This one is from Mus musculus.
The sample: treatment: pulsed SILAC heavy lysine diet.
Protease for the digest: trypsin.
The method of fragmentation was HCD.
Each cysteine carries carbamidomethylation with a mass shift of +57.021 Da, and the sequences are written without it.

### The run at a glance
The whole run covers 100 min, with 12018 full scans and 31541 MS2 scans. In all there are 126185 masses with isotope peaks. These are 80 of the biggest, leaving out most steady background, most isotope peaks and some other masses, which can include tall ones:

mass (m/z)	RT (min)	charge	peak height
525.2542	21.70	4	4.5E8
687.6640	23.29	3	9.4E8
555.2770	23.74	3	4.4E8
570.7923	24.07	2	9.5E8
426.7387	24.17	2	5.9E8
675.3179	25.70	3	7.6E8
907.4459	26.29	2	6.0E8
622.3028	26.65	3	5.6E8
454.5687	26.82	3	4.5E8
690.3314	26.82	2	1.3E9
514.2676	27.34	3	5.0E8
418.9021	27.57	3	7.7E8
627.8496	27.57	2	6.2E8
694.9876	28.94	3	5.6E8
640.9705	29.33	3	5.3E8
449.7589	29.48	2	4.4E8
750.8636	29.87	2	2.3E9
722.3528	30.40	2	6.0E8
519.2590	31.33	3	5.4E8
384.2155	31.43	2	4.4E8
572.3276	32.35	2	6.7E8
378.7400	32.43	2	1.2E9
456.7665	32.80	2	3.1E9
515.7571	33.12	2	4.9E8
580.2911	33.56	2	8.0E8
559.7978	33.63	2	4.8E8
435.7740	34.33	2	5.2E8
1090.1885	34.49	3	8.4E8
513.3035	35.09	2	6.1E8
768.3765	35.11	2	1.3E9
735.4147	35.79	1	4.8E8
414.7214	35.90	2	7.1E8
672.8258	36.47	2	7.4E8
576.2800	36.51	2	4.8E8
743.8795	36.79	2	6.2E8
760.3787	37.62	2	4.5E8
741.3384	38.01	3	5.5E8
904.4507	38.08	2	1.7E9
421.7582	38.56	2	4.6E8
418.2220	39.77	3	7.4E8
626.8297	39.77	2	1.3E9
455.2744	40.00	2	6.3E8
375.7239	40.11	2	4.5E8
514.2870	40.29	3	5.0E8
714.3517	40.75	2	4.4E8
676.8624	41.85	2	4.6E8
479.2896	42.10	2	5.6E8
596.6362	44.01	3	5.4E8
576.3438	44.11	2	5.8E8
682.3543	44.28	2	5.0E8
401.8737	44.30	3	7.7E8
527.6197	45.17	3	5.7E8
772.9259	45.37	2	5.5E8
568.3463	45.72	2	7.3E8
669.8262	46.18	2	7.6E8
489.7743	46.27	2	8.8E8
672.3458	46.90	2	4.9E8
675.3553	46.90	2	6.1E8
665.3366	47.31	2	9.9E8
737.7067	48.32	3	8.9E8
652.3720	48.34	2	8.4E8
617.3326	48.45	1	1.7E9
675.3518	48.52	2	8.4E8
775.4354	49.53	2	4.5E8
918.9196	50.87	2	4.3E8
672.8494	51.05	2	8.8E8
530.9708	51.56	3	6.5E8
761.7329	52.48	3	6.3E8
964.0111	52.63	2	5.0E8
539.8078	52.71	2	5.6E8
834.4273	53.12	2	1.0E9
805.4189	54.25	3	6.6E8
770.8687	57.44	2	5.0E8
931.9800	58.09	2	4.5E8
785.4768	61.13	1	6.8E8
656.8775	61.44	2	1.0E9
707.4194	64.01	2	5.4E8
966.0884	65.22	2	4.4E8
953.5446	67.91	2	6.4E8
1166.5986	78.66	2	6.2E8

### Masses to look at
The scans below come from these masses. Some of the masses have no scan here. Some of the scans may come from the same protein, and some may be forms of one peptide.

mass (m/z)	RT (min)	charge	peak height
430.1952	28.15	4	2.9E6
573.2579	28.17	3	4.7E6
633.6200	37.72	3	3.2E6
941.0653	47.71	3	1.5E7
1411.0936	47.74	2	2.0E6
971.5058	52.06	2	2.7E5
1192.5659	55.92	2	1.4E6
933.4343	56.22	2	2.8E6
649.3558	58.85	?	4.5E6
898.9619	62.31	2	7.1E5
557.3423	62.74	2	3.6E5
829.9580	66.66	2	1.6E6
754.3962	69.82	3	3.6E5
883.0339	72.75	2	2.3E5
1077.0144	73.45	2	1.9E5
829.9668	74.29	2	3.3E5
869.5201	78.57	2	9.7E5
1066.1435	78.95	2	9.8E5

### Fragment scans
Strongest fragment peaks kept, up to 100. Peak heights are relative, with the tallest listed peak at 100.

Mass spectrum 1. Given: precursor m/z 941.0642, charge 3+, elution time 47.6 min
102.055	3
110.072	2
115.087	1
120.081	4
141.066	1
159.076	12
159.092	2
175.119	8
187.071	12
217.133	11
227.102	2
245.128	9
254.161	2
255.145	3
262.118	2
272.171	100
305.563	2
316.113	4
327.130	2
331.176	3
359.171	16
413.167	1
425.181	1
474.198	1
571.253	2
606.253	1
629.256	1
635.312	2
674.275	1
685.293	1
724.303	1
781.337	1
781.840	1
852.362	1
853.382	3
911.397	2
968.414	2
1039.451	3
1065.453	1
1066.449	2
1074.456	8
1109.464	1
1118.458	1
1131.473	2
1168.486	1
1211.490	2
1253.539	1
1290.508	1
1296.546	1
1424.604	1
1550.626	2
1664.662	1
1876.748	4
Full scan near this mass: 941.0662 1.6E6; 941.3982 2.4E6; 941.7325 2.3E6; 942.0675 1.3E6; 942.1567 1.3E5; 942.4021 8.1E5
Possible identities: {"DAEPFNPDNPYHQQEGESMTFDPR": "very strong, 99%"}
Interpreted peaks: Imm-E 102.055 | Imm-H 110.072 | Imm-F 120.081 | a(2)+ 159.076 | y(1)+ 175.119 | b(2)+ 187.071 | internal PF-CO 217.133 | internal EP 227.102 | internal PF 245.128 | y(2)-H2O+ 254.161 | y(2)-NH3+ 255.145 | internal FN 262.118 | y(2)+ 272.171 | b(3)+ 316.113 | internal NPD 327.130 | internal PFN 359.171 | b(4)+ 413.167 | internal FNPD 474.198 | internal PFNPD 571.253 | y(5)+ 635.312 | b(6)+ 674.275 | internal PFNPDN 685.293 | internal PDNPYH 724.303 | y(13)++ 781.337 | y(13)++ M+1 781.840 | y(7)+ 853.382 | y(15)++ 911.397 | y(16)++ 968.414 | y(9)+ 1039.451 | y(18)-H2O++ 1065.453 | y(18)++ 1074.456 | y(19)++ 1131.473 | y(10)+ 1168.486 | y(21)++ 1253.539 | y(11)+ 1296.546 | y(12)+ 1424.604

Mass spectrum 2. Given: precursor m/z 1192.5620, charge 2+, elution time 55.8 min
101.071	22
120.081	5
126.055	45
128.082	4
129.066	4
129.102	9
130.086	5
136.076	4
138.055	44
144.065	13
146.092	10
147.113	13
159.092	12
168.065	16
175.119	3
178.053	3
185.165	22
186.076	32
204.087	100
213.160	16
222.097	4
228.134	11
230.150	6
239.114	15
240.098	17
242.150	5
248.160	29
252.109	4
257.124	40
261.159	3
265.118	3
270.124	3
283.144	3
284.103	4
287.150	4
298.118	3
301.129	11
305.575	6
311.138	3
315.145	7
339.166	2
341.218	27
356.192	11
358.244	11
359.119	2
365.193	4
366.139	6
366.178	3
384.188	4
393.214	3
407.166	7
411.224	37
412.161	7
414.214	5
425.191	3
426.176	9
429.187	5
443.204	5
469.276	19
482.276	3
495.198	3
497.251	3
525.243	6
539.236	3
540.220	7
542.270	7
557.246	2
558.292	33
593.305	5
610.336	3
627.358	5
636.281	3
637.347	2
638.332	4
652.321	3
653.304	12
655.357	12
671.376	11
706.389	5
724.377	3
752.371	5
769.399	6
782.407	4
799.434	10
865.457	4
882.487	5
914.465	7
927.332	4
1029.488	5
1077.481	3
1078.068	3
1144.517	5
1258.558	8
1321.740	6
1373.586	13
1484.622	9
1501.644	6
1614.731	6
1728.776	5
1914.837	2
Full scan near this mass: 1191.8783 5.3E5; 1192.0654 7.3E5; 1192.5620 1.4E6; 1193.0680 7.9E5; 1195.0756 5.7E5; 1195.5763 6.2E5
Possible identities: {"LVQQWNLQDNDDDQLFYTK with an M+1 precursor": "strong, 90%"}
Interpreted peaks: Imm-Q 101.071 | Imm-F 120.081 | y(1)-H2O+ 129.102 | y(1)-NH3+ 130.086 | Imm-Y 136.076 | y(1)+ 147.113 | Imm-W 159.092 | a(2)+ 185.165 | b(2)+ 213.160 | y(2)-H2O+ 230.150 | y(2)+ 248.160 | b(3)+ 341.218 | internal VQQ 356.192 | internal DDQ 359.119 | y(3)-H2O+ 393.214 | y(3)+ 411.224 | internal WNL 414.214 | internal QWN 429.187 | internal QQW 443.204 | b(4)+ 469.276 | internal VQQW 542.270 | internal QQWN 557.246 | y(4)+ 558.292 | a(5)+ 627.358 | b(5)-H2O+ 637.347 | b(5)-NH3+ 638.332 | b(5)+ 655.357 | y(5)+ 671.376 | b(6)-NH3+ 752.371 | b(6)+ 769.399 | y(6)-NH3+ 782.407 | y(6)+ 799.434 | b(7)-NH3+ 865.457 | b(7)+ 882.487 | y(7)+ 914.465 | y(8)+ 1029.488 | y(17)-NH3++ 1077.481 | y(9)+ 1144.517 | y(10)+ 1258.558 | y(11)+ 1373.586 | y(12)-NH3+ 1484.622 | y(12)+ 1501.644 | y(13)+ 1614.731 | y(14)+ 1728.776 | y(15)+ 1914.837

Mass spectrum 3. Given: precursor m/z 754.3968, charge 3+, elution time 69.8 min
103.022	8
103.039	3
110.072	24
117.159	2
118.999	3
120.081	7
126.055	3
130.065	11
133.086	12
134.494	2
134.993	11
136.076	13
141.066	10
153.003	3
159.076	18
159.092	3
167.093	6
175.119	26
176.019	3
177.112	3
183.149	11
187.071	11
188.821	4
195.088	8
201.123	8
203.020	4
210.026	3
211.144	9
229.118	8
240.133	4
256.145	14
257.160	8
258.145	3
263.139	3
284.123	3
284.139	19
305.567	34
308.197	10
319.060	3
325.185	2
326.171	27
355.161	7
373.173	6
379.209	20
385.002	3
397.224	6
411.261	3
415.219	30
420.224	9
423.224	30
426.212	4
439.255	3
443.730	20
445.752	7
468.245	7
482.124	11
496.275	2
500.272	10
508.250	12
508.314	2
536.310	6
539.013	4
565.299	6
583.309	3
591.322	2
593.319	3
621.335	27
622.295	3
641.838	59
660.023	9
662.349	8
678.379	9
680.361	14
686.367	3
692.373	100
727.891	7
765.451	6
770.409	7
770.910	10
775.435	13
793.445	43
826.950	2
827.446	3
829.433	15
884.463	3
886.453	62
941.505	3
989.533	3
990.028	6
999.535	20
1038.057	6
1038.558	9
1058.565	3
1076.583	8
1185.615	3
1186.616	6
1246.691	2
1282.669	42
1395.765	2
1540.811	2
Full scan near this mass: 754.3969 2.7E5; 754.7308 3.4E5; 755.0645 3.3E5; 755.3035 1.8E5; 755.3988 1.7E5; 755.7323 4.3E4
Possible identities: {"GEPPLDLGSIPWLGHALEFGR": "very strong, 99%"}
Interpreted peaks: Imm-H 110.072 | Imm-F 120.081 | a(2)+ 159.076 | Imm-W 159.092 | internal GH-CO 167.093 | y(1)+ 175.119 | internal PL-CO 183.149 | b(2)+ 187.071 | internal GH 195.088 | internal SI 201.123 | internal PL 211.144 | internal LD 229.118 | internal LGS-H2O 240.133 | internal PW-CO 256.145 | internal LGS 258.145 | b(3)+ 284.123 | internal PW 284.139 | internal PPL 308.197 | internal PLD 326.171 | internal DLGS 373.173 | y(3)+ 379.209 | internal IPW 397.224 | y(7)++ 415.219 | internal PPLD 423.224 | internal PLDL 439.255 | y(8)++ 443.730 | internal PLDLG 496.275 | y(9)++ 500.272 | y(4)+ 508.250 | internal PPLDL 536.310 | internal PLDLGS 583.309 | y(5)+ 621.335 | y(11)++ 641.838 | y(18)+++ 660.023 | internal PWLGHA 662.349 | y(6)+ 692.373 | y(14)++ 770.409 | y(14)++ M+1 770.910 | y(15)++ 826.950 | y(15)++ M+1 827.446 | y(7)+ 829.433 | y(16)++ 884.463 | y(8)+ 886.453 | y(18)++ 989.533 | y(18)++ M+1 990.028 | y(9)+ 999.535 | y(19)++ 1038.057 | y(19)++ M+1 1038.558 | y(10)+ 1185.615 | y(11)+ 1282.669 | y(12)+ 1395.765

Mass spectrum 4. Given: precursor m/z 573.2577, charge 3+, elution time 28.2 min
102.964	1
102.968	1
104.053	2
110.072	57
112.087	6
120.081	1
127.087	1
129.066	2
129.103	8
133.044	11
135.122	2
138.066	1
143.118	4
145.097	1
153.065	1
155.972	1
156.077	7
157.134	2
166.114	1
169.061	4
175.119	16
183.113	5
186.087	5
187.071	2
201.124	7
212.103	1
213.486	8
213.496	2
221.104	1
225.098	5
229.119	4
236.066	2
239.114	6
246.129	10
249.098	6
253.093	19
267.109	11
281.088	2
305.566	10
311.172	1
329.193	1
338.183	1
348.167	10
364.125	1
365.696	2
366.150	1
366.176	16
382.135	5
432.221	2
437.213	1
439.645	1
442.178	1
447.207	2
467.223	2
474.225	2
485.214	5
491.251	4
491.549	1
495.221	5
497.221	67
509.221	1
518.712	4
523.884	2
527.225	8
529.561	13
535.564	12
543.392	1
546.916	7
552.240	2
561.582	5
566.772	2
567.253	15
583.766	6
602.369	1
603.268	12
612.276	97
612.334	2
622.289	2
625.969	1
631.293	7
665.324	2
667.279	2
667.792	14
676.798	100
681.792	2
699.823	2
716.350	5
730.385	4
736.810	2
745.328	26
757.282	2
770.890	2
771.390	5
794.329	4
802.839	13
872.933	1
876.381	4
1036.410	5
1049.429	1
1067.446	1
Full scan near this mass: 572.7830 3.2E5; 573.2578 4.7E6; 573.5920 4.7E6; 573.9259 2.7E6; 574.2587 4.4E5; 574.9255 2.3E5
Possible identities: {"LDHEGICCIECRR": "very strong, 99%"}
Interpreted peaks: Imm-H 110.072 | Imm-R-NH3 112.087 | Imm-C(cam) 133.044 | y(2)++ 166.114 | internal EG-H2O 169.061 | y(1)+ 175.119 | internal EG 187.071 | a(2)+ 201.124 | internal DH-CO 225.098 | b(2)+ 229.119 | internal HE-CO 239.114 | y(3)++ 246.129 | internal HE-H2O 249.098 | internal DH 253.093 | internal HE 267.109 | a(3)+ 338.183 | b(3)-H2O+ 348.167 | internal DHE-H2O 364.125 | b(3)+ 366.176 | internal DHE 382.135 | internal HEGI 437.213 | y(6)++ 447.207 | a(4)+ 467.223 | y(3)-NH3+ 474.225 | y(3)+ 491.251 | b(4)+ 495.221 | y(11)+++ 497.221 | y(7)-NH3++ 518.712 | y(7)++ 527.225 | y(12)+++ 535.564 | b(5)+ 552.240 | precursor-H2O+++ 567.253 | y(8)++ 583.766 | y(4)-NH3+ 603.268 | y(9)++ 612.276 | b(6)+ 665.324 | y(10)-H2O++ 667.792 | y(10)++ 676.798 | y(5)-NH3+ 716.350 | y(11)-NH3++ 736.810 | y(11)++ 745.328 | y(12)-NH3++ 794.329 | y(12)++ 802.839 | y(6)-NH3+ 876.381 | y(7)-NH3+ 1036.410

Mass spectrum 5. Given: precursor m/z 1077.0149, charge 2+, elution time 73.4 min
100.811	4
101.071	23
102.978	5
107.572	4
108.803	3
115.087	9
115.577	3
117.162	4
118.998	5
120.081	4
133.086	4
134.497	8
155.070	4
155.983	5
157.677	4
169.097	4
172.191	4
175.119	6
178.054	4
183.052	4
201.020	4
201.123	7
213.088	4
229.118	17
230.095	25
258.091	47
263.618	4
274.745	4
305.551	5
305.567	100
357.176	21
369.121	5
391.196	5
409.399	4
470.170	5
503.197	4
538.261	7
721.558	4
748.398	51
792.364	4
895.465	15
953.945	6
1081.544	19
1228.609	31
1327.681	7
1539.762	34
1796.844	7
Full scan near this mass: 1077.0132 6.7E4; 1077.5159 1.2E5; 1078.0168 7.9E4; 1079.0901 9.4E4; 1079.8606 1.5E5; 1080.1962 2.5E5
Possible identities: {"VEQPCPDVFWFPIFSER": "very strong, 99%"}
Interpreted peaks: Imm-Q 101.071 | Imm-F 120.081 | y(1)+ 175.119 | a(2)+ 201.123 | internal PD 213.088 | b(2)+ 229.118 | internal PC-CO 230.095 | internal PC 258.091 | b(3)+ 357.176 | y(3)+ 391.196 | internal PCPD 470.170 | y(4)+ 538.261 | y(6)+ 748.398 | internal PDVFWF 792.364 | y(7)+ 895.465 | y(15)-H2O++ 953.945 | y(8)+ 1081.544 | y(9)+ 1228.609 | y(10)+ 1327.681 | y(12)+ 1539.762 | y(14)+ 1796.844

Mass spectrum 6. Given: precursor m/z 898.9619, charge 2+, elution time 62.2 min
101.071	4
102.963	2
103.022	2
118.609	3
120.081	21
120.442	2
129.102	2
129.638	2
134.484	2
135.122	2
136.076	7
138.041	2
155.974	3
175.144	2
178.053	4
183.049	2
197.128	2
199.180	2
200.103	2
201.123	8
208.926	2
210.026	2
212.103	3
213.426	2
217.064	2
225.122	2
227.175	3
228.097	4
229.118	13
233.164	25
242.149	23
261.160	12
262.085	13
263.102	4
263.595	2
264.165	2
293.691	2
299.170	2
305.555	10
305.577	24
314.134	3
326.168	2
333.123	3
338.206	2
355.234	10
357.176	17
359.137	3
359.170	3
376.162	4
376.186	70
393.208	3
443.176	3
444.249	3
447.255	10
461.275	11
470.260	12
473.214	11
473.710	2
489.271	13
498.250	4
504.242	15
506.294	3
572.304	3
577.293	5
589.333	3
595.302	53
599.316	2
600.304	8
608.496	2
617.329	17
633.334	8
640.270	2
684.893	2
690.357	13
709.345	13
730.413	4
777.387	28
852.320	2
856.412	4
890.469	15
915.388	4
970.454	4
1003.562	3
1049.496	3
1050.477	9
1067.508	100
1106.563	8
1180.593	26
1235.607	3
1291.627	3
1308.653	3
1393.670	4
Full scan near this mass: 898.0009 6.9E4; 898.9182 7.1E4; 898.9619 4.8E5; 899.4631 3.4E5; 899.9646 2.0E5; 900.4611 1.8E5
Possible identities: {"IFDLQLPNFNPSEEK[Label:13C(6)]": "very strong, 99%"}
Interpreted peaks: Imm-Q 101.071 | Imm-F 120.081 | y(1)-H2O+ 135.122 | internal DL-CO 201.123 | internal PN 212.103 | internal DL 229.118 | a(2)+ 233.164 | internal LQ 242.149 | b(2)+ 261.160 | internal FD 263.102 | y(2)-H2O+ 264.165 | internal PSE 314.134 | internal LQL 355.234 | internal DLQ 357.176 | internal PNF 359.170 | internal NFN 376.162 | b(3)+ 376.186 | y(3)-H2O+ 393.208 | internal PSEE 443.176 | a(4)+ 461.275 | internal DLQL 470.260 | internal PNFN 473.214 | b(4)+ 489.271 | y(4)+ 498.250 | internal FDLQ 504.242 | y(5)-H2O+ 577.293 | a(5)+ 589.333 | y(5)+ 595.302 | b(5)-H2O+ 599.316 | b(5)-NH3+ 600.304 | b(5)+ 617.329 | y(6)+ 709.345 | b(6)+ 730.413 | y(7)+ 856.412 | y(8)+ 970.454 | y(9)-H2O+ 1049.496 | y(9)-NH3+ 1050.477 | y(9)+ 1067.508 | y(10)+ 1180.593 | y(11)-NH3+ 1291.627 | y(11)+ 1308.653

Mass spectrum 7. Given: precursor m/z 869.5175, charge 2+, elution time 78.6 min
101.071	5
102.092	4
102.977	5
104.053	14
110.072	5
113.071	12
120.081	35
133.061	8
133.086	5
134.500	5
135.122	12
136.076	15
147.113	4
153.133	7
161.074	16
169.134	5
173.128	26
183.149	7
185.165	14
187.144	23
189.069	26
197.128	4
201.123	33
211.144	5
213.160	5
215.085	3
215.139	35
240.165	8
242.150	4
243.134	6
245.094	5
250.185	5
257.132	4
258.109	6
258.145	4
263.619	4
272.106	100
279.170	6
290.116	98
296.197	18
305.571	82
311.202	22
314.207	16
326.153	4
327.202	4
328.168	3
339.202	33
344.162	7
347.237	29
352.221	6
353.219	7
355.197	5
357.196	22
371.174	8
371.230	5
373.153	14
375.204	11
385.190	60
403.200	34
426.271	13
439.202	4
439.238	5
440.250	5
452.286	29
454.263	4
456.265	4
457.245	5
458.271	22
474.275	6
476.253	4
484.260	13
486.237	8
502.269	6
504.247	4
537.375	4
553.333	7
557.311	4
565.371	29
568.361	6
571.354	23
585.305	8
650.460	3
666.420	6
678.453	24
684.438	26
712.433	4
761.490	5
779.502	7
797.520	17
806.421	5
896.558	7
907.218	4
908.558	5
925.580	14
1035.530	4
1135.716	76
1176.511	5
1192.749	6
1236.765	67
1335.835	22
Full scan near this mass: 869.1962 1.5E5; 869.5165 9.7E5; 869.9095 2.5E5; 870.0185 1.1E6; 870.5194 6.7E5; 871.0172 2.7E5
Possible identities: {"GMTLVTPLQLLLFASK[Label:13C(6)]": "very strong, 99%"}
Interpreted peaks: Imm-Q 101.071 | Imm-M 104.053 | Imm-F 120.081 | y(1)-H2O+ 135.122 | y(1)+ 153.133 | a(2)+ 161.074 | internal VT-CO 173.128 | internal PL-CO 183.149 | internal LV-CO 185.165 | internal TL-CO 187.144 | b(2)+ 189.069 | internal TL-H2O 197.128 | internal VT 201.123 | internal PL 211.144 | internal LV 213.160 | internal TL 215.139 | y(2)+ 240.165 | internal LQ 242.150 | b(3)-H2O+ 272.106 | b(3)+ 290.116 | internal TLV-H2O 296.197 | y(3)+ 311.202 | internal TLV 314.207 | internal PLQ 339.202 | a(4)+ 375.204 | b(4)-H2O+ 385.190 | b(4)+ 403.200 | internal TPLQ 440.250 | internal PLQL 452.286 | y(4)+ 458.271 | a(5)+ 474.275 | b(5)-H2O+ 484.260 | b(5)+ 502.269 | internal PLQLL 565.371 | y(10)++ 568.361 | y(5)+ 571.354 | b(6)-H2O+ 585.305 | internal PLQLLL 678.453 | y(6)+ 684.438 | y(7)+ 797.520 | y(8)-NH3+ 908.558 | y(8)+ 925.580 | y(10)+ 1135.716 | y(11)+ 1236.765 | y(12)+ 1335.835

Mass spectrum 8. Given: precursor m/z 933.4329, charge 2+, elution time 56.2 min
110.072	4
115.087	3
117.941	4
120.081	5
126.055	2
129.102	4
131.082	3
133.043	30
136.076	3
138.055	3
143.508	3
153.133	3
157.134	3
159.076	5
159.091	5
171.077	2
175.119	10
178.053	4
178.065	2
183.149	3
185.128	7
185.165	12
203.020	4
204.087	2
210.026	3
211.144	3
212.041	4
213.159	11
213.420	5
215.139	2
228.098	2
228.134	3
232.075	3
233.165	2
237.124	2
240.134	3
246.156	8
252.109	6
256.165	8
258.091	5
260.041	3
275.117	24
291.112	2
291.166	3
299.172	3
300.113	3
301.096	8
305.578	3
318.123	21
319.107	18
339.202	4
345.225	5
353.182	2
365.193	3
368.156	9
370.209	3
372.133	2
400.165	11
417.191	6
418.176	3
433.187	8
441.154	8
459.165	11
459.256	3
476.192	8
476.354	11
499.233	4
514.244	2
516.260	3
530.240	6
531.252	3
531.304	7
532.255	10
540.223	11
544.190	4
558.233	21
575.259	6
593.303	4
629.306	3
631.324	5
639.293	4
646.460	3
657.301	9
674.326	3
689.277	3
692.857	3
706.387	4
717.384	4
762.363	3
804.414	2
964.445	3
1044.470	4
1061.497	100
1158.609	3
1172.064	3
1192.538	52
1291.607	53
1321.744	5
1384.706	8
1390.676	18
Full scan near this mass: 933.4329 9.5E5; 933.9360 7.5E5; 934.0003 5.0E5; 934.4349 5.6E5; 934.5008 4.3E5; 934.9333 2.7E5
Possible identities: {"SACR[Deamidated]VVMPCSWWVAR": "strong, 90%"}
Interpreted peaks: a(2)+ 131.082 | Imm-C(cam) 133.043 | b(2)+ 159.076 | Imm-W 159.091 | y(1)+ 175.119 | internal AC 232.075 | y(2)+ 246.156 | internal PC 258.091 | a(3)+ 291.112 | b(3)-H2O+ 301.096 | internal CR[Deamidated] 318.123 | b(3)+ 319.107 | y(3)+ 345.225 | internal CR[Deamidated]V 417.191 | b(4)-NH3+ 459.165 | b(4)+ 476.192 | internal CR[Deamidated]VV 516.260 | y(8)++ 531.252 | y(4)+ 531.304 | b(5)-NH3+ 558.233 | b(5)+ 575.259 | b(6)-NH3+ 657.301 | b(6)+ 674.326 | y(5)+ 717.384 | y(6)+ 804.414 | y(7)+ 964.445 | y(8)+ 1061.497 | y(9)+ 1192.538 | y(10)+ 1291.607 | y(11)+ 1390.676

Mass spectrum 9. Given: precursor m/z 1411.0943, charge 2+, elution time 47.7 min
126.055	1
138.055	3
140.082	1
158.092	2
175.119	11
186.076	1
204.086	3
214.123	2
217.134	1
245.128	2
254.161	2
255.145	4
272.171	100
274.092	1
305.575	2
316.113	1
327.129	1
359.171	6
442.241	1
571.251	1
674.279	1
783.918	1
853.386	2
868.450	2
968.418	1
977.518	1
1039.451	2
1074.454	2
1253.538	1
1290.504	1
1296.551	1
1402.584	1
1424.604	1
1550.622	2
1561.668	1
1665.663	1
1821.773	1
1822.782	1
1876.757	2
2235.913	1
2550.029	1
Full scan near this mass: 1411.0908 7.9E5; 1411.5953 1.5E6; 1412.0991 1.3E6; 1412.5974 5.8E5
Same neutral mass as scan 1, in a different charge state and at about the same time. Recurring here: that scan's y(2)+, y(7)+, y(9)+, y(11)+, y(12)+, y(16)++, y(18)++ and y(21)++.
Possible identities: {"DAEPFNPDNPYHQQEGESMTFDPR": "strong, 90%"}
Interpreted peaks: y(1)-NH3+ 158.092 | y(1)+ 175.119 | internal PF-CO 217.134 | internal PF 245.128 | y(2)-H2O+ 254.161 | y(2)-NH3+ 255.145 | y(2)+ 272.171 | b(3)+ 316.113 | internal NPD 327.129 | internal PFN 359.171 | internal PFNPD 571.251 | b(6)+ 674.279 | y(7)+ 853.386 | y(16)++ 968.418 | y(9)+ 1039.451 | y(18)++ 1074.454 | y(21)++ 1253.538 | y(11)+ 1296.551 | precursor-NH3++ 1402.584 | y(12)+ 1424.604 | y(13)+ 1561.668 | y(15)+ 1821.773 | y(15)+ M+1 1822.782 | b(22)+ 2550.029

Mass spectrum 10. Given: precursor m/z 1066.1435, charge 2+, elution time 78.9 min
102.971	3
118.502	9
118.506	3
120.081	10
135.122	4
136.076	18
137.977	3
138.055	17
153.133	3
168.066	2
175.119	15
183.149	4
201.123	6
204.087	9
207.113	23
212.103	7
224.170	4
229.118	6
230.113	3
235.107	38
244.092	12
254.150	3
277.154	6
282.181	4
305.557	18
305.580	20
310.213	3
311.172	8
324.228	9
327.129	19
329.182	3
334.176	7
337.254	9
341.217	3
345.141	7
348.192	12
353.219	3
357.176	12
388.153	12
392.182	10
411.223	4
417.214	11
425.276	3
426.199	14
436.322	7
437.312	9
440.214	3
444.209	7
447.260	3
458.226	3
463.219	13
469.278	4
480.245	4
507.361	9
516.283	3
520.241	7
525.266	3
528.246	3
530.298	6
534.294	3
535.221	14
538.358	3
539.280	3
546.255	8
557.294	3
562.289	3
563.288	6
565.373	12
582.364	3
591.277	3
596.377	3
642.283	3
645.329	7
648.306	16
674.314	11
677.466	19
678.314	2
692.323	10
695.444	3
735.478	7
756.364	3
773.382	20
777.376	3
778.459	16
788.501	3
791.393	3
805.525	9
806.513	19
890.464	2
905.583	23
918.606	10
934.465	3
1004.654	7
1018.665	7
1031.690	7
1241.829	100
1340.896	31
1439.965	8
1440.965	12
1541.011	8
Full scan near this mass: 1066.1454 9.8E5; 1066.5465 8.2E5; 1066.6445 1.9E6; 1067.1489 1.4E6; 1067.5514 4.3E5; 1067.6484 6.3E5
Possible identities: {"AYLDQTVVPILLQGLAVLAK[Label:13C(6)]": "very strong, 99%"}
Interpreted peaks: y(1)-H2O+ 135.122 | Imm-Y 136.076 | y(1)+ 153.133 | internal TV 201.123 | a(2)+ 207.113 | internal QT-H2O 212.103 | y(2)+ 224.170 | internal LD 229.118 | internal QT 230.113 | b(2)+ 235.107 | internal DQ 244.092 | internal YL 277.154 | internal VPI 310.213 | internal QTV-H2O 311.172 | internal PIL 324.228 | internal DQT-H2O 327.129 | internal QTV 329.182 | y(3)+ 337.254 | internal GLAV 341.217 | internal DQT 345.141 | b(3)+ 348.192 | internal LDQ 357.176 | internal YLD 392.182 | y(4)+ 436.322 | internal PILL 437.312 | internal DQTV 444.209 | internal LDQT 458.226 | b(4)+ 463.219 | y(5)+ 507.361 | internal YLDQ 520.241 | a(5)+ 563.288 | internal PILLQ 565.373 | b(5)+ 591.277 | b(6)-H2O+ 674.314 | y(7)+ 677.466 | b(6)+ 692.323 | b(7)-H2O+ 773.382 | y(8)-NH3+ 788.501 | b(7)+ 791.393 | y(8)+ 805.525 | b(8)+ 890.464 | y(9)+ 918.606 | y(10)+ 1031.690 | y(12)+ 1241.829 | y(13)+ 1340.896 | y(14)+ 1439.965 | y(14)+ M+1 1440.965 | y(15)+ 1541.011

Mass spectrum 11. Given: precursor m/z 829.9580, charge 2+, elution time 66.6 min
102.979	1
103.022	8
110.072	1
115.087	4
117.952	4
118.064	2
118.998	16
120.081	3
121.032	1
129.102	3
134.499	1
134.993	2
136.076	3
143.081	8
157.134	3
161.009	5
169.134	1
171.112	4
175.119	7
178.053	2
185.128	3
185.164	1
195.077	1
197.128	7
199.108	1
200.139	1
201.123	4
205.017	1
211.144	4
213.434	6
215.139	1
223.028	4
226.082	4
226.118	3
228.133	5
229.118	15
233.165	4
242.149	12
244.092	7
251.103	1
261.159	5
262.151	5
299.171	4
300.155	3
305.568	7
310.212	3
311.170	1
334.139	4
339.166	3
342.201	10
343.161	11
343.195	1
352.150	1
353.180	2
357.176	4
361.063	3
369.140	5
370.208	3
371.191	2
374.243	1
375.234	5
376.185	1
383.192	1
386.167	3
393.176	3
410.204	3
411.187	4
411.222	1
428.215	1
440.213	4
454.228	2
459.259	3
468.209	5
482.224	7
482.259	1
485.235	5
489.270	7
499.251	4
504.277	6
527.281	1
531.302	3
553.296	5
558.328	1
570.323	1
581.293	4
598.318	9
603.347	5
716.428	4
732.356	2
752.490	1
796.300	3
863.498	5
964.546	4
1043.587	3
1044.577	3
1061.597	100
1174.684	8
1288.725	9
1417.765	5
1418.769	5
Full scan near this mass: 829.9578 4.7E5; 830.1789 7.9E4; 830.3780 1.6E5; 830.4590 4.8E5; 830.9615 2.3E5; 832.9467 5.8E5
Possible identities: {"AAVENLPTFLVELSR": "very strong, 99%"}
Interpreted peaks: a(2)+ 115.087 | Imm-F 120.081 | b(2)+ 143.081 | internal AV 171.112 | y(1)+ 175.119 | internal PT 199.108 | internal NL-CO 200.139 | internal LS 201.123 | internal LP 211.144 | internal EN-H2O 226.082 | internal NL 228.133 | internal VE 229.118 | internal FL-CO 233.165 | b(3)+ 242.149 | internal EN 244.092 | internal FL 261.159 | y(2)+ 262.151 | internal AVE 300.155 | internal ENL-H2O 339.166 | internal LVE 342.201 | internal VEN 343.161 | a(4)+ 343.195 | b(4)-H2O+ 353.180 | internal ENL 357.176 | b(4)+ 371.191 | y(3)+ 375.234 | internal ENLP 454.228 | internal LPTF 459.259 | b(5)-NH3+ 468.209 | b(5)+ 485.235 | internal FLVE 489.270 | y(4)+ 504.277 | y(9)++ 531.302 | internal PTFLV 558.328 | a(6)+ 570.323 | b(6)-NH3+ 581.293 | b(6)+ 598.318 | y(5)+ 603.347 | y(6)+ 716.428 | y(7)+ 863.498 | y(8)+ 964.546 | y(9)-H2O+ 1043.587 | y(9)-NH3+ 1044.577 | y(9)+ 1061.597 | y(10)+ 1174.684 | y(11)+ 1288.725 | y(12)+ 1417.765 | y(12)+ M+1 1418.769

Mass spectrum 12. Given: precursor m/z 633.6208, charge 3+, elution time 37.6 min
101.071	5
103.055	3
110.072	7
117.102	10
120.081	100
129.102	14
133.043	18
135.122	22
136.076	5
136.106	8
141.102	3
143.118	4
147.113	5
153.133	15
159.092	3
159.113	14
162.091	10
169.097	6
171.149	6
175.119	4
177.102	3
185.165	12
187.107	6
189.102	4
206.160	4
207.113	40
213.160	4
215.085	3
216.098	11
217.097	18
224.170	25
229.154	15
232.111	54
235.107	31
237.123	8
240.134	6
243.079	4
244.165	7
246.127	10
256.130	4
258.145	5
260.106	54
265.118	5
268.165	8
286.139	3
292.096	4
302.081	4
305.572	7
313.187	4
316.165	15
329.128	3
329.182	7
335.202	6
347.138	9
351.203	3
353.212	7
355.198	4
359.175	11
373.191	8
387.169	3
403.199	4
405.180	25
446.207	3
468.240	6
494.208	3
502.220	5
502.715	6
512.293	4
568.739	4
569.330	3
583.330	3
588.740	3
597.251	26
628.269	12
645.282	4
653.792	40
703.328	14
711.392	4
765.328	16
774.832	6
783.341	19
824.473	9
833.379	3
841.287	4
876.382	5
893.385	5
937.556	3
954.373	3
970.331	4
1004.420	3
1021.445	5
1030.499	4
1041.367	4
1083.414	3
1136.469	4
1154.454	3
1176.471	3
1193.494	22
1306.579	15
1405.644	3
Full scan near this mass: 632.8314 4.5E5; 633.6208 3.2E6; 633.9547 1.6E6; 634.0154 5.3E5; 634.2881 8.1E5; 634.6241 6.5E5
Possible identities: {"FSVCVLGDQQHCDEAK[Label:13C(6)]": "very strong, 99%"}
Interpreted peaks: Imm-Q 101.071 | Imm-H 110.072 | Imm-F 120.081 | Imm-C(cam) 133.043 | y(1)-H2O+ 135.122 | y(1)-NH3+ 136.106 | y(1)+ 153.133 | internal SV-CO 159.113 | internal SV-H2O 169.097 | internal VL-CO 185.165 | internal SV 187.107 | y(2)-H2O+ 206.160 | a(2)+ 207.113 | internal VL 213.160 | b(2)-H2O+ 217.097 | y(2)+ 224.170 | internal VC-CO 232.111 | b(2)+ 235.107 | internal VC 260.106 | internal LGD 286.139 | b(3)-H2O+ 316.165 | internal SVC-H2O 329.128 | y(3)-H2O+ 335.202 | internal SVC 347.138 | y(3)+ 353.212 | internal VCV 359.175 | internal CVL 373.191 | internal SVCV 446.207 | y(4)+ 468.240 | b(4)+ 494.208 | y(8)-H2O++ 502.220 | y(8)-NH3++ 502.715 | y(9)++ 568.739 | y(10)-NH3++ 588.740 | y(10)++ 597.251 | y(5)+ 628.269 | y(11)-NH3++ 645.282 | y(11)++ 653.792 | y(12)++ 703.328 | y(6)+ 765.328 | y(13)-NH3++ 774.832 | y(13)++ 783.341 | y(7)+ 893.385 | y(8)-NH3+ 1004.420 | y(8)+ 1021.445 | y(9)+ 1136.469 | y(10)-NH3+ 1176.471 | y(10)+ 1193.494 | y(11)+ 1306.579 | y(12)+ 1405.644

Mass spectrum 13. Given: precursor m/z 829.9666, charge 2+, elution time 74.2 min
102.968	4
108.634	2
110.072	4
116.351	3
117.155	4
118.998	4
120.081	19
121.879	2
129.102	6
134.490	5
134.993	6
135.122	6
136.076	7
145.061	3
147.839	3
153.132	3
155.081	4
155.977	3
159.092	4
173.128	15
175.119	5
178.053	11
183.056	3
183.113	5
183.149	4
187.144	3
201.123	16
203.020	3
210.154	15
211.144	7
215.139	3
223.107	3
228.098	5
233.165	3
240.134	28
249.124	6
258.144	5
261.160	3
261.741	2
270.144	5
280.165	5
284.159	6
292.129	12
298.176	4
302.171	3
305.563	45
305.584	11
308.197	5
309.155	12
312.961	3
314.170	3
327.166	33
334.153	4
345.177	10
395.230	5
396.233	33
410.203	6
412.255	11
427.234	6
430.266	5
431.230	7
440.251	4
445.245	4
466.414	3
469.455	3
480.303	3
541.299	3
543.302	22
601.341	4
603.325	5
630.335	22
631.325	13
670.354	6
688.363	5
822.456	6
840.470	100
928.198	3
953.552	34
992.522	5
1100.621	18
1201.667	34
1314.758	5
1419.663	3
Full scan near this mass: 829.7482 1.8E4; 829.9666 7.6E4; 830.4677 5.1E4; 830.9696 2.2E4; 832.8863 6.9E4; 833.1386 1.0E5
Possible identities: {"GSLSLTFLPLSFWGK[Label:13C(6)]": "very strong, 99%"}
Interpreted peaks: Imm-F 120.081 | y(1)-H2O+ 135.122 | b(2)+ 145.061 | y(1)+ 153.132 | Imm-W 159.092 | internal SL-CO 173.128 | internal SL-H2O 183.113 | internal LP-CO 183.149 | internal LT-CO 187.144 | internal SL 201.123 | y(2)+ 210.154 | internal LP 211.144 | internal LT 215.139 | internal FL-CO 233.165 | b(3)-H2O+ 240.134 | internal TF 249.124 | b(3)+ 258.144 | internal FL 261.160 | internal PLS-H2O 280.165 | internal SLT-H2O 284.159 | internal PLS 298.176 | internal SLT 302.171 | b(4)-H2O+ 327.166 | internal FW 334.153 | b(4)+ 345.177 | y(3)+ 396.233 | b(5)-H2O+ 440.251 | internal PLSF 445.245 | b(6)-H2O+ 541.299 | y(4)+ 543.302 | y(10)++ 601.341 | y(5)+ 630.335 | internal PLSFW 631.325 | b(7)-H2O+ 688.363 | y(7)-H2O+ 822.456 | y(7)+ 840.470 | y(8)+ 953.552 | y(9)+ 1100.621 | y(10)+ 1201.667 | y(11)+ 1314.758

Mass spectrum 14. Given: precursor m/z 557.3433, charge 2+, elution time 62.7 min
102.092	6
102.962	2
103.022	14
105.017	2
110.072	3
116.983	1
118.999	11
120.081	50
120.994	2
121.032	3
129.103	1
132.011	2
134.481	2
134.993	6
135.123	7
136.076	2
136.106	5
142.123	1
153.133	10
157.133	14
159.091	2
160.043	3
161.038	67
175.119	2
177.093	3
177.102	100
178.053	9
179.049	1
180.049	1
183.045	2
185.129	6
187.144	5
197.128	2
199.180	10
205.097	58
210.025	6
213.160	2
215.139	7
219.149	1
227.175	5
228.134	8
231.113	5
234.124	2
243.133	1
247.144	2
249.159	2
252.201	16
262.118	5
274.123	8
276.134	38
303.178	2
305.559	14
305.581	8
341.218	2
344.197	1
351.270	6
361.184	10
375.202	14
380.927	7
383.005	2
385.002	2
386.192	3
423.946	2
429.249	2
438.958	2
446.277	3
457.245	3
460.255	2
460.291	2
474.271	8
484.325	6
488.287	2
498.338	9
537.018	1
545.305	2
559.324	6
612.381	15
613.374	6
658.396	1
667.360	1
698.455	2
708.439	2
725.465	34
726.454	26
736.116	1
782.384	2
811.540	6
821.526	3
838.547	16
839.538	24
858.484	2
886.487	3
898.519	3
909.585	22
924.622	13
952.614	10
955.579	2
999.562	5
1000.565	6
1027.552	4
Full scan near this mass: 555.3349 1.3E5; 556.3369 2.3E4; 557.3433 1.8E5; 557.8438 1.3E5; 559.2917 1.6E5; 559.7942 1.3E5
Possible identities: {"GFALLNFVVK[Label:13C(6)]": "very strong, 99%"}
Interpreted peaks: Imm-F 120.081 | y(1)-H2O+ 135.123 | y(1)-NH3+ 136.106 | y(1)+ 153.133 | internal AL-CO 157.133 | a(2)+ 177.102 | internal AL 185.129 | internal LL-CO 199.180 | b(2)+ 205.097 | internal FV-CO 219.149 | internal LL 227.175 | internal LN 228.134 | internal NF-CO 234.124 | internal FV 247.144 | y(2)+ 252.201 | internal NF 262.118 | b(3)+ 276.134 | internal LLN 341.218 | y(3)+ 351.270 | internal NFV 361.184 | internal LNF 375.202 | internal NFVV 460.255 | internal LNFV 474.271 | internal LLNF 488.287 | y(4)+ 498.338 | y(5)+ 612.381 | y(5)+ M+1 613.374 | y(6)-NH3+ 708.439 | y(6)+ 725.465 | y(7)-NH3+ 821.526 | y(7)+ 838.547 | y(8)+ 909.585

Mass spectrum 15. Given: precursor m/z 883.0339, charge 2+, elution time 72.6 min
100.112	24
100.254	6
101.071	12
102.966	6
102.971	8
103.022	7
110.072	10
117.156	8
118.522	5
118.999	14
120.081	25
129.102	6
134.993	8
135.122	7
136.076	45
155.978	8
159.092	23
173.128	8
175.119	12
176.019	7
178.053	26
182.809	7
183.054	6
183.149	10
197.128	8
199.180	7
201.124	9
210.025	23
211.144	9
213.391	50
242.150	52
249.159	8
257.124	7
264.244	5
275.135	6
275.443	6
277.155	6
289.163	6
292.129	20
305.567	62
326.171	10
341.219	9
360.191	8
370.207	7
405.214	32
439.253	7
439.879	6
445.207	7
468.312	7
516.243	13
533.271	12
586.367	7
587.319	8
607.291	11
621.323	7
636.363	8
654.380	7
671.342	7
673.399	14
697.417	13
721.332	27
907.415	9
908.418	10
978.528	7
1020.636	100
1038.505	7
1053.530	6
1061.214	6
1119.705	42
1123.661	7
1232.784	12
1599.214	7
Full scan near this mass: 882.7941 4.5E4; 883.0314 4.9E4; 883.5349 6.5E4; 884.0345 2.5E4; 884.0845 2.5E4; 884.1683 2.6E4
Possible identities: {"GALQYLVPILTQTLTK[Label:13C(6)]": "strong, 90%"}
Interpreted peaks: a(2)+ 101.071 | y(1)-H2O+ 135.122 | Imm-Y 136.076 | b(3)+ 242.150 | b(4)+ 370.207 | internal LQY 405.214 | y(4)+ 468.312 | b(5)-NH3+ 516.243 | b(5)+ 533.271 | internal PILTQT 654.380 | y(6)+ 697.417 | y(9)+ 1020.636 | y(10)+ 1119.705 | y(11)+ 1232.784

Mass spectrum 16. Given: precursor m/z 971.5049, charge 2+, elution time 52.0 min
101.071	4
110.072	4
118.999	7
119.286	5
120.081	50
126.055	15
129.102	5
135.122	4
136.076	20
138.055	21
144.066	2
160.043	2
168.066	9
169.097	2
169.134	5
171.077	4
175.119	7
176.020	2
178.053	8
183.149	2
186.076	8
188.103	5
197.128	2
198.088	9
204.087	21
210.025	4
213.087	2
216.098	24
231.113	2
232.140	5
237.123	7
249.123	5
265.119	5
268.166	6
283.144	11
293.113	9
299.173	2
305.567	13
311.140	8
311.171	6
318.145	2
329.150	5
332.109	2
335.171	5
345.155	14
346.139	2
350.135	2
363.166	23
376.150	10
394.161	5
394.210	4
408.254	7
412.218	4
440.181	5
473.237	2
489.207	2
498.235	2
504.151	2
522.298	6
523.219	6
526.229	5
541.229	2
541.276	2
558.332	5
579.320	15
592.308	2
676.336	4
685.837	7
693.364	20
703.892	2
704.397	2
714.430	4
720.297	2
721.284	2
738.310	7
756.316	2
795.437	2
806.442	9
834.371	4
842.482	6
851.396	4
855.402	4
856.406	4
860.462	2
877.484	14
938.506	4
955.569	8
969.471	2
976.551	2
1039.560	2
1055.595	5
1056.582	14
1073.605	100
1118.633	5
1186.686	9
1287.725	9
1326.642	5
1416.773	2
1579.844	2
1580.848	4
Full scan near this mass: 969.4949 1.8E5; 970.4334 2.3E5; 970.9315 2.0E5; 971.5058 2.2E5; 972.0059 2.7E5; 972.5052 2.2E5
Possible identities: {"NTFYETLPVAINGNGPTK[Label:13C(6)]": "very strong, 99%"}
Interpreted peaks: Imm-F 120.081 | y(1)-H2O+ 135.122 | Imm-Y 136.076 | internal PV-CO 169.134 | a(2)+ 188.103 | internal PV 197.128 | b(2)-H2O+ 198.088 | b(2)+ 216.098 | internal TF-H2O 231.113 | internal TF 249.123 | internal YE-CO 265.119 | internal PVA 268.166 | internal FY-CO 283.144 | internal YE 293.113 | internal AIN 299.173 | internal FY 311.140 | a(3)+ 335.171 | b(3)-H2O+ 345.155 | b(3)-NH3+ 346.139 | b(3)+ 363.166 | internal YET-H2O 376.150 | internal YET 394.161 | y(4)+ 408.254 | internal FYE 440.181 | a(4)+ 498.235 | y(5)+ 522.298 | b(4)+ 526.229 | internal TFYE 541.229 | y(6)+ 579.320 | y(7)-NH3+ 676.336 | y(7)+ 693.364 | b(6)-H2O+ 738.310 | b(6)+ 756.316 | y(8)+ 806.442 | b(7)-H2O+ 851.396 | y(9)-NH3+ 860.462 | y(9)+ 877.484 | y(10)+ 976.551 | y(11)-H2O+ 1055.595 | y(11)-NH3+ 1056.582 | y(11)+ 1073.605 | y(12)+ 1186.686 | y(13)+ 1287.725 | y(14)+ 1416.773 | y(15)+ 1579.844

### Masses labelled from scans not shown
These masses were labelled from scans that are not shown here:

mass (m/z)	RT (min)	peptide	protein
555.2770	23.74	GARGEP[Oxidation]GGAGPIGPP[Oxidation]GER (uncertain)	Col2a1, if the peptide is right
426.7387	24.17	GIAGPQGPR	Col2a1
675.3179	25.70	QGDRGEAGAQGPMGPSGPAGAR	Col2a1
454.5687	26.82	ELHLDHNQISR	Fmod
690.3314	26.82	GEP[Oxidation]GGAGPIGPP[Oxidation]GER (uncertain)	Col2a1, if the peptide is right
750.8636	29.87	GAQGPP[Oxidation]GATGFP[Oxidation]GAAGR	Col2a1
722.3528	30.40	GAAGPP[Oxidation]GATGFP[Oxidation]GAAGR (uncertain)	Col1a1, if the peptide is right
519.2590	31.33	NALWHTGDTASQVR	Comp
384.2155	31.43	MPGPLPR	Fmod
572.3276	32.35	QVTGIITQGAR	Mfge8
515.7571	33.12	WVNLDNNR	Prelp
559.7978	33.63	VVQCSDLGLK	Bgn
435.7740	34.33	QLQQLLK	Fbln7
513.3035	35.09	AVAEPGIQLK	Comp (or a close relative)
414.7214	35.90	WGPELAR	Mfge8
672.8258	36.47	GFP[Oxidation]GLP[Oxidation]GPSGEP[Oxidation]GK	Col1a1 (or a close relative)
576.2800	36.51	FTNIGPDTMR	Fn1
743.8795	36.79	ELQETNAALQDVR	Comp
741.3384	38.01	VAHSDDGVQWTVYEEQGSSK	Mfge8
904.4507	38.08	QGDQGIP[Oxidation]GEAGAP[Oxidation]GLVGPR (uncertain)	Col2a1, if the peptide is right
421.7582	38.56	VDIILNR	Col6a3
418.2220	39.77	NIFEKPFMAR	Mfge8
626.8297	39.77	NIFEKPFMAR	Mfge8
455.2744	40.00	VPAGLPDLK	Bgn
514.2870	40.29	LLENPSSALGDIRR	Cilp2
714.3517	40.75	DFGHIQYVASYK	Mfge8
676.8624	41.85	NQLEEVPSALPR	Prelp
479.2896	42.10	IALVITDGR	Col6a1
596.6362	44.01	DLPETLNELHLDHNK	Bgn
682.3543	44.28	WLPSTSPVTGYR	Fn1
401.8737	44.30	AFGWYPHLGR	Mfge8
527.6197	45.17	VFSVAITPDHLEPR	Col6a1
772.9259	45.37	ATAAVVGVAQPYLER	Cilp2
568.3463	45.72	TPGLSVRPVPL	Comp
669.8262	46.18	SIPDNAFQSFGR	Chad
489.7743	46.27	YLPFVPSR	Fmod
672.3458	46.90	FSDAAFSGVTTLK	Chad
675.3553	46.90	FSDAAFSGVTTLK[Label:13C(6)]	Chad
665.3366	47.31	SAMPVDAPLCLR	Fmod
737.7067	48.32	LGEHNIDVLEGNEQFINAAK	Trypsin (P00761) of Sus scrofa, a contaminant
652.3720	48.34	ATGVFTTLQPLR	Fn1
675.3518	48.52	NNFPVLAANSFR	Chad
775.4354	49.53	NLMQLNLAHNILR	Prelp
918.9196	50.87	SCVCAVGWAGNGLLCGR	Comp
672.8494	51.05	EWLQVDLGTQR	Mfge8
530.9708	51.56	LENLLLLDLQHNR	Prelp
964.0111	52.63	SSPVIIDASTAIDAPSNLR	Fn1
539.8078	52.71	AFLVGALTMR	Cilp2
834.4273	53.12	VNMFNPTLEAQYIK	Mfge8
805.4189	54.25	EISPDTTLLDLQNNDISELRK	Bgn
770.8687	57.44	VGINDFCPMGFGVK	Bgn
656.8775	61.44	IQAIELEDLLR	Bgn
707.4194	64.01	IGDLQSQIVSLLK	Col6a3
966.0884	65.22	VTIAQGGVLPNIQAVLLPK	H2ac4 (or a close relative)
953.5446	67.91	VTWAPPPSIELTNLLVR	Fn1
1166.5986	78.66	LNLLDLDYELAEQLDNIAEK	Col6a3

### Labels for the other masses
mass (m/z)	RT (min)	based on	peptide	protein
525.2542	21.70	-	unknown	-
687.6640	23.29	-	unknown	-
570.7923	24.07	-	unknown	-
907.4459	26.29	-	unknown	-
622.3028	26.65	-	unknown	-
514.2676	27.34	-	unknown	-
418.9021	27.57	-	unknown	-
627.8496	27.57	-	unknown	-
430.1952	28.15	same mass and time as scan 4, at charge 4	LDHEGICCIECRR	Cnmd
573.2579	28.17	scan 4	LDHEGICCIECRR	Cnmd
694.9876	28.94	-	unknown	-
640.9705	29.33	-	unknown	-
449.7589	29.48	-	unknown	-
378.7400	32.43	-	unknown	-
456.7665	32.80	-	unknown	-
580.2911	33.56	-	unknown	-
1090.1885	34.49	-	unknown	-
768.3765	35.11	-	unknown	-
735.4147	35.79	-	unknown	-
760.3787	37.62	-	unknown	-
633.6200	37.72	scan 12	FSVCVLGDQQHCDEAK[Label:13C(6)]	a variant or close relative of Rpl10a
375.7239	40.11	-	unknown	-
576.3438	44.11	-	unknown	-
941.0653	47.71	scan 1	DAEPFNPDNPYHQQEGESMTFDPR	Cnmd
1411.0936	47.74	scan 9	DAEPFNPDNPYHQQEGESMTFDPR	Cnmd
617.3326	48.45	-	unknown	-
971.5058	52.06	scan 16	NTFYETLPVAINGNGPTK[Label:13C(6)]	Plod2
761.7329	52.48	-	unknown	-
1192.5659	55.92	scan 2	LVQQWNLQDNDDDQLFYTK with an M+1 precursor	Plod2
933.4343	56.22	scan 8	SACR[Deamidated]VVMPCSWWVAR	Cnmd
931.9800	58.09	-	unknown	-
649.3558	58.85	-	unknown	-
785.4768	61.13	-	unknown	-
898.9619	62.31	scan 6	IFDLQLPNFNPSEEK[Label:13C(6)]	Ptgis
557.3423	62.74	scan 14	GFALLNFVVK[Label:13C(6)]	Plod2
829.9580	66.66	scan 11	AAVENLPTFLVELSR	Kpnb1
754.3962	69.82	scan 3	GEPPLDLGSIPWLGHALEFGR	Ptgis
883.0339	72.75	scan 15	GALQYLVPILTQTLTK[Label:13C(6)]	Kpnb1
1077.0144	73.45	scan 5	VEQPCPDVFWFPIFSER	Plod2
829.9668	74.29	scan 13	GSLSLTFLPLSFWGK[Label:13C(6)]	Cd109
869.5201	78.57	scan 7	GMTLVTPLQLLLFASK[Label:13C(6)]	Dhx9
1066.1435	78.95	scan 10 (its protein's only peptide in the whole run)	AYLDQTVVPILLQGLAVLAK[Label:13C(6)]	Dpy30 (rests on one peptide)

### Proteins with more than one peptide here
- Scans 1, 4, 8 and 9: 3 peptides of Leukocyte cell-derived chemotaxin 1 (Cnmd, Q9Z1F6). These scans cover residues 252-288 and 315-329 of its 334 residues.
- Scans 2, 5, 14 and 16: 4 peptides of Procollagen-lysine,2-oxoglutarate 5-dioxygenase 2 (Plod2, Q9R0B9). These scans cover residues 179-197, 242-259, 558-574 and 645-654 of its 737 residues.
- Scans 3 and 6: 2 peptides of Prostacyclin synthase (Ptgis, O35074). These scans cover residues 29-49 and 108-122 of its 501 residues.
- Scans 11 and 15: 2 peptides of Importin subunit beta-1 (Kpnb1, P70168). These scans cover residues 28-42 and 317-332 of its 876 residues.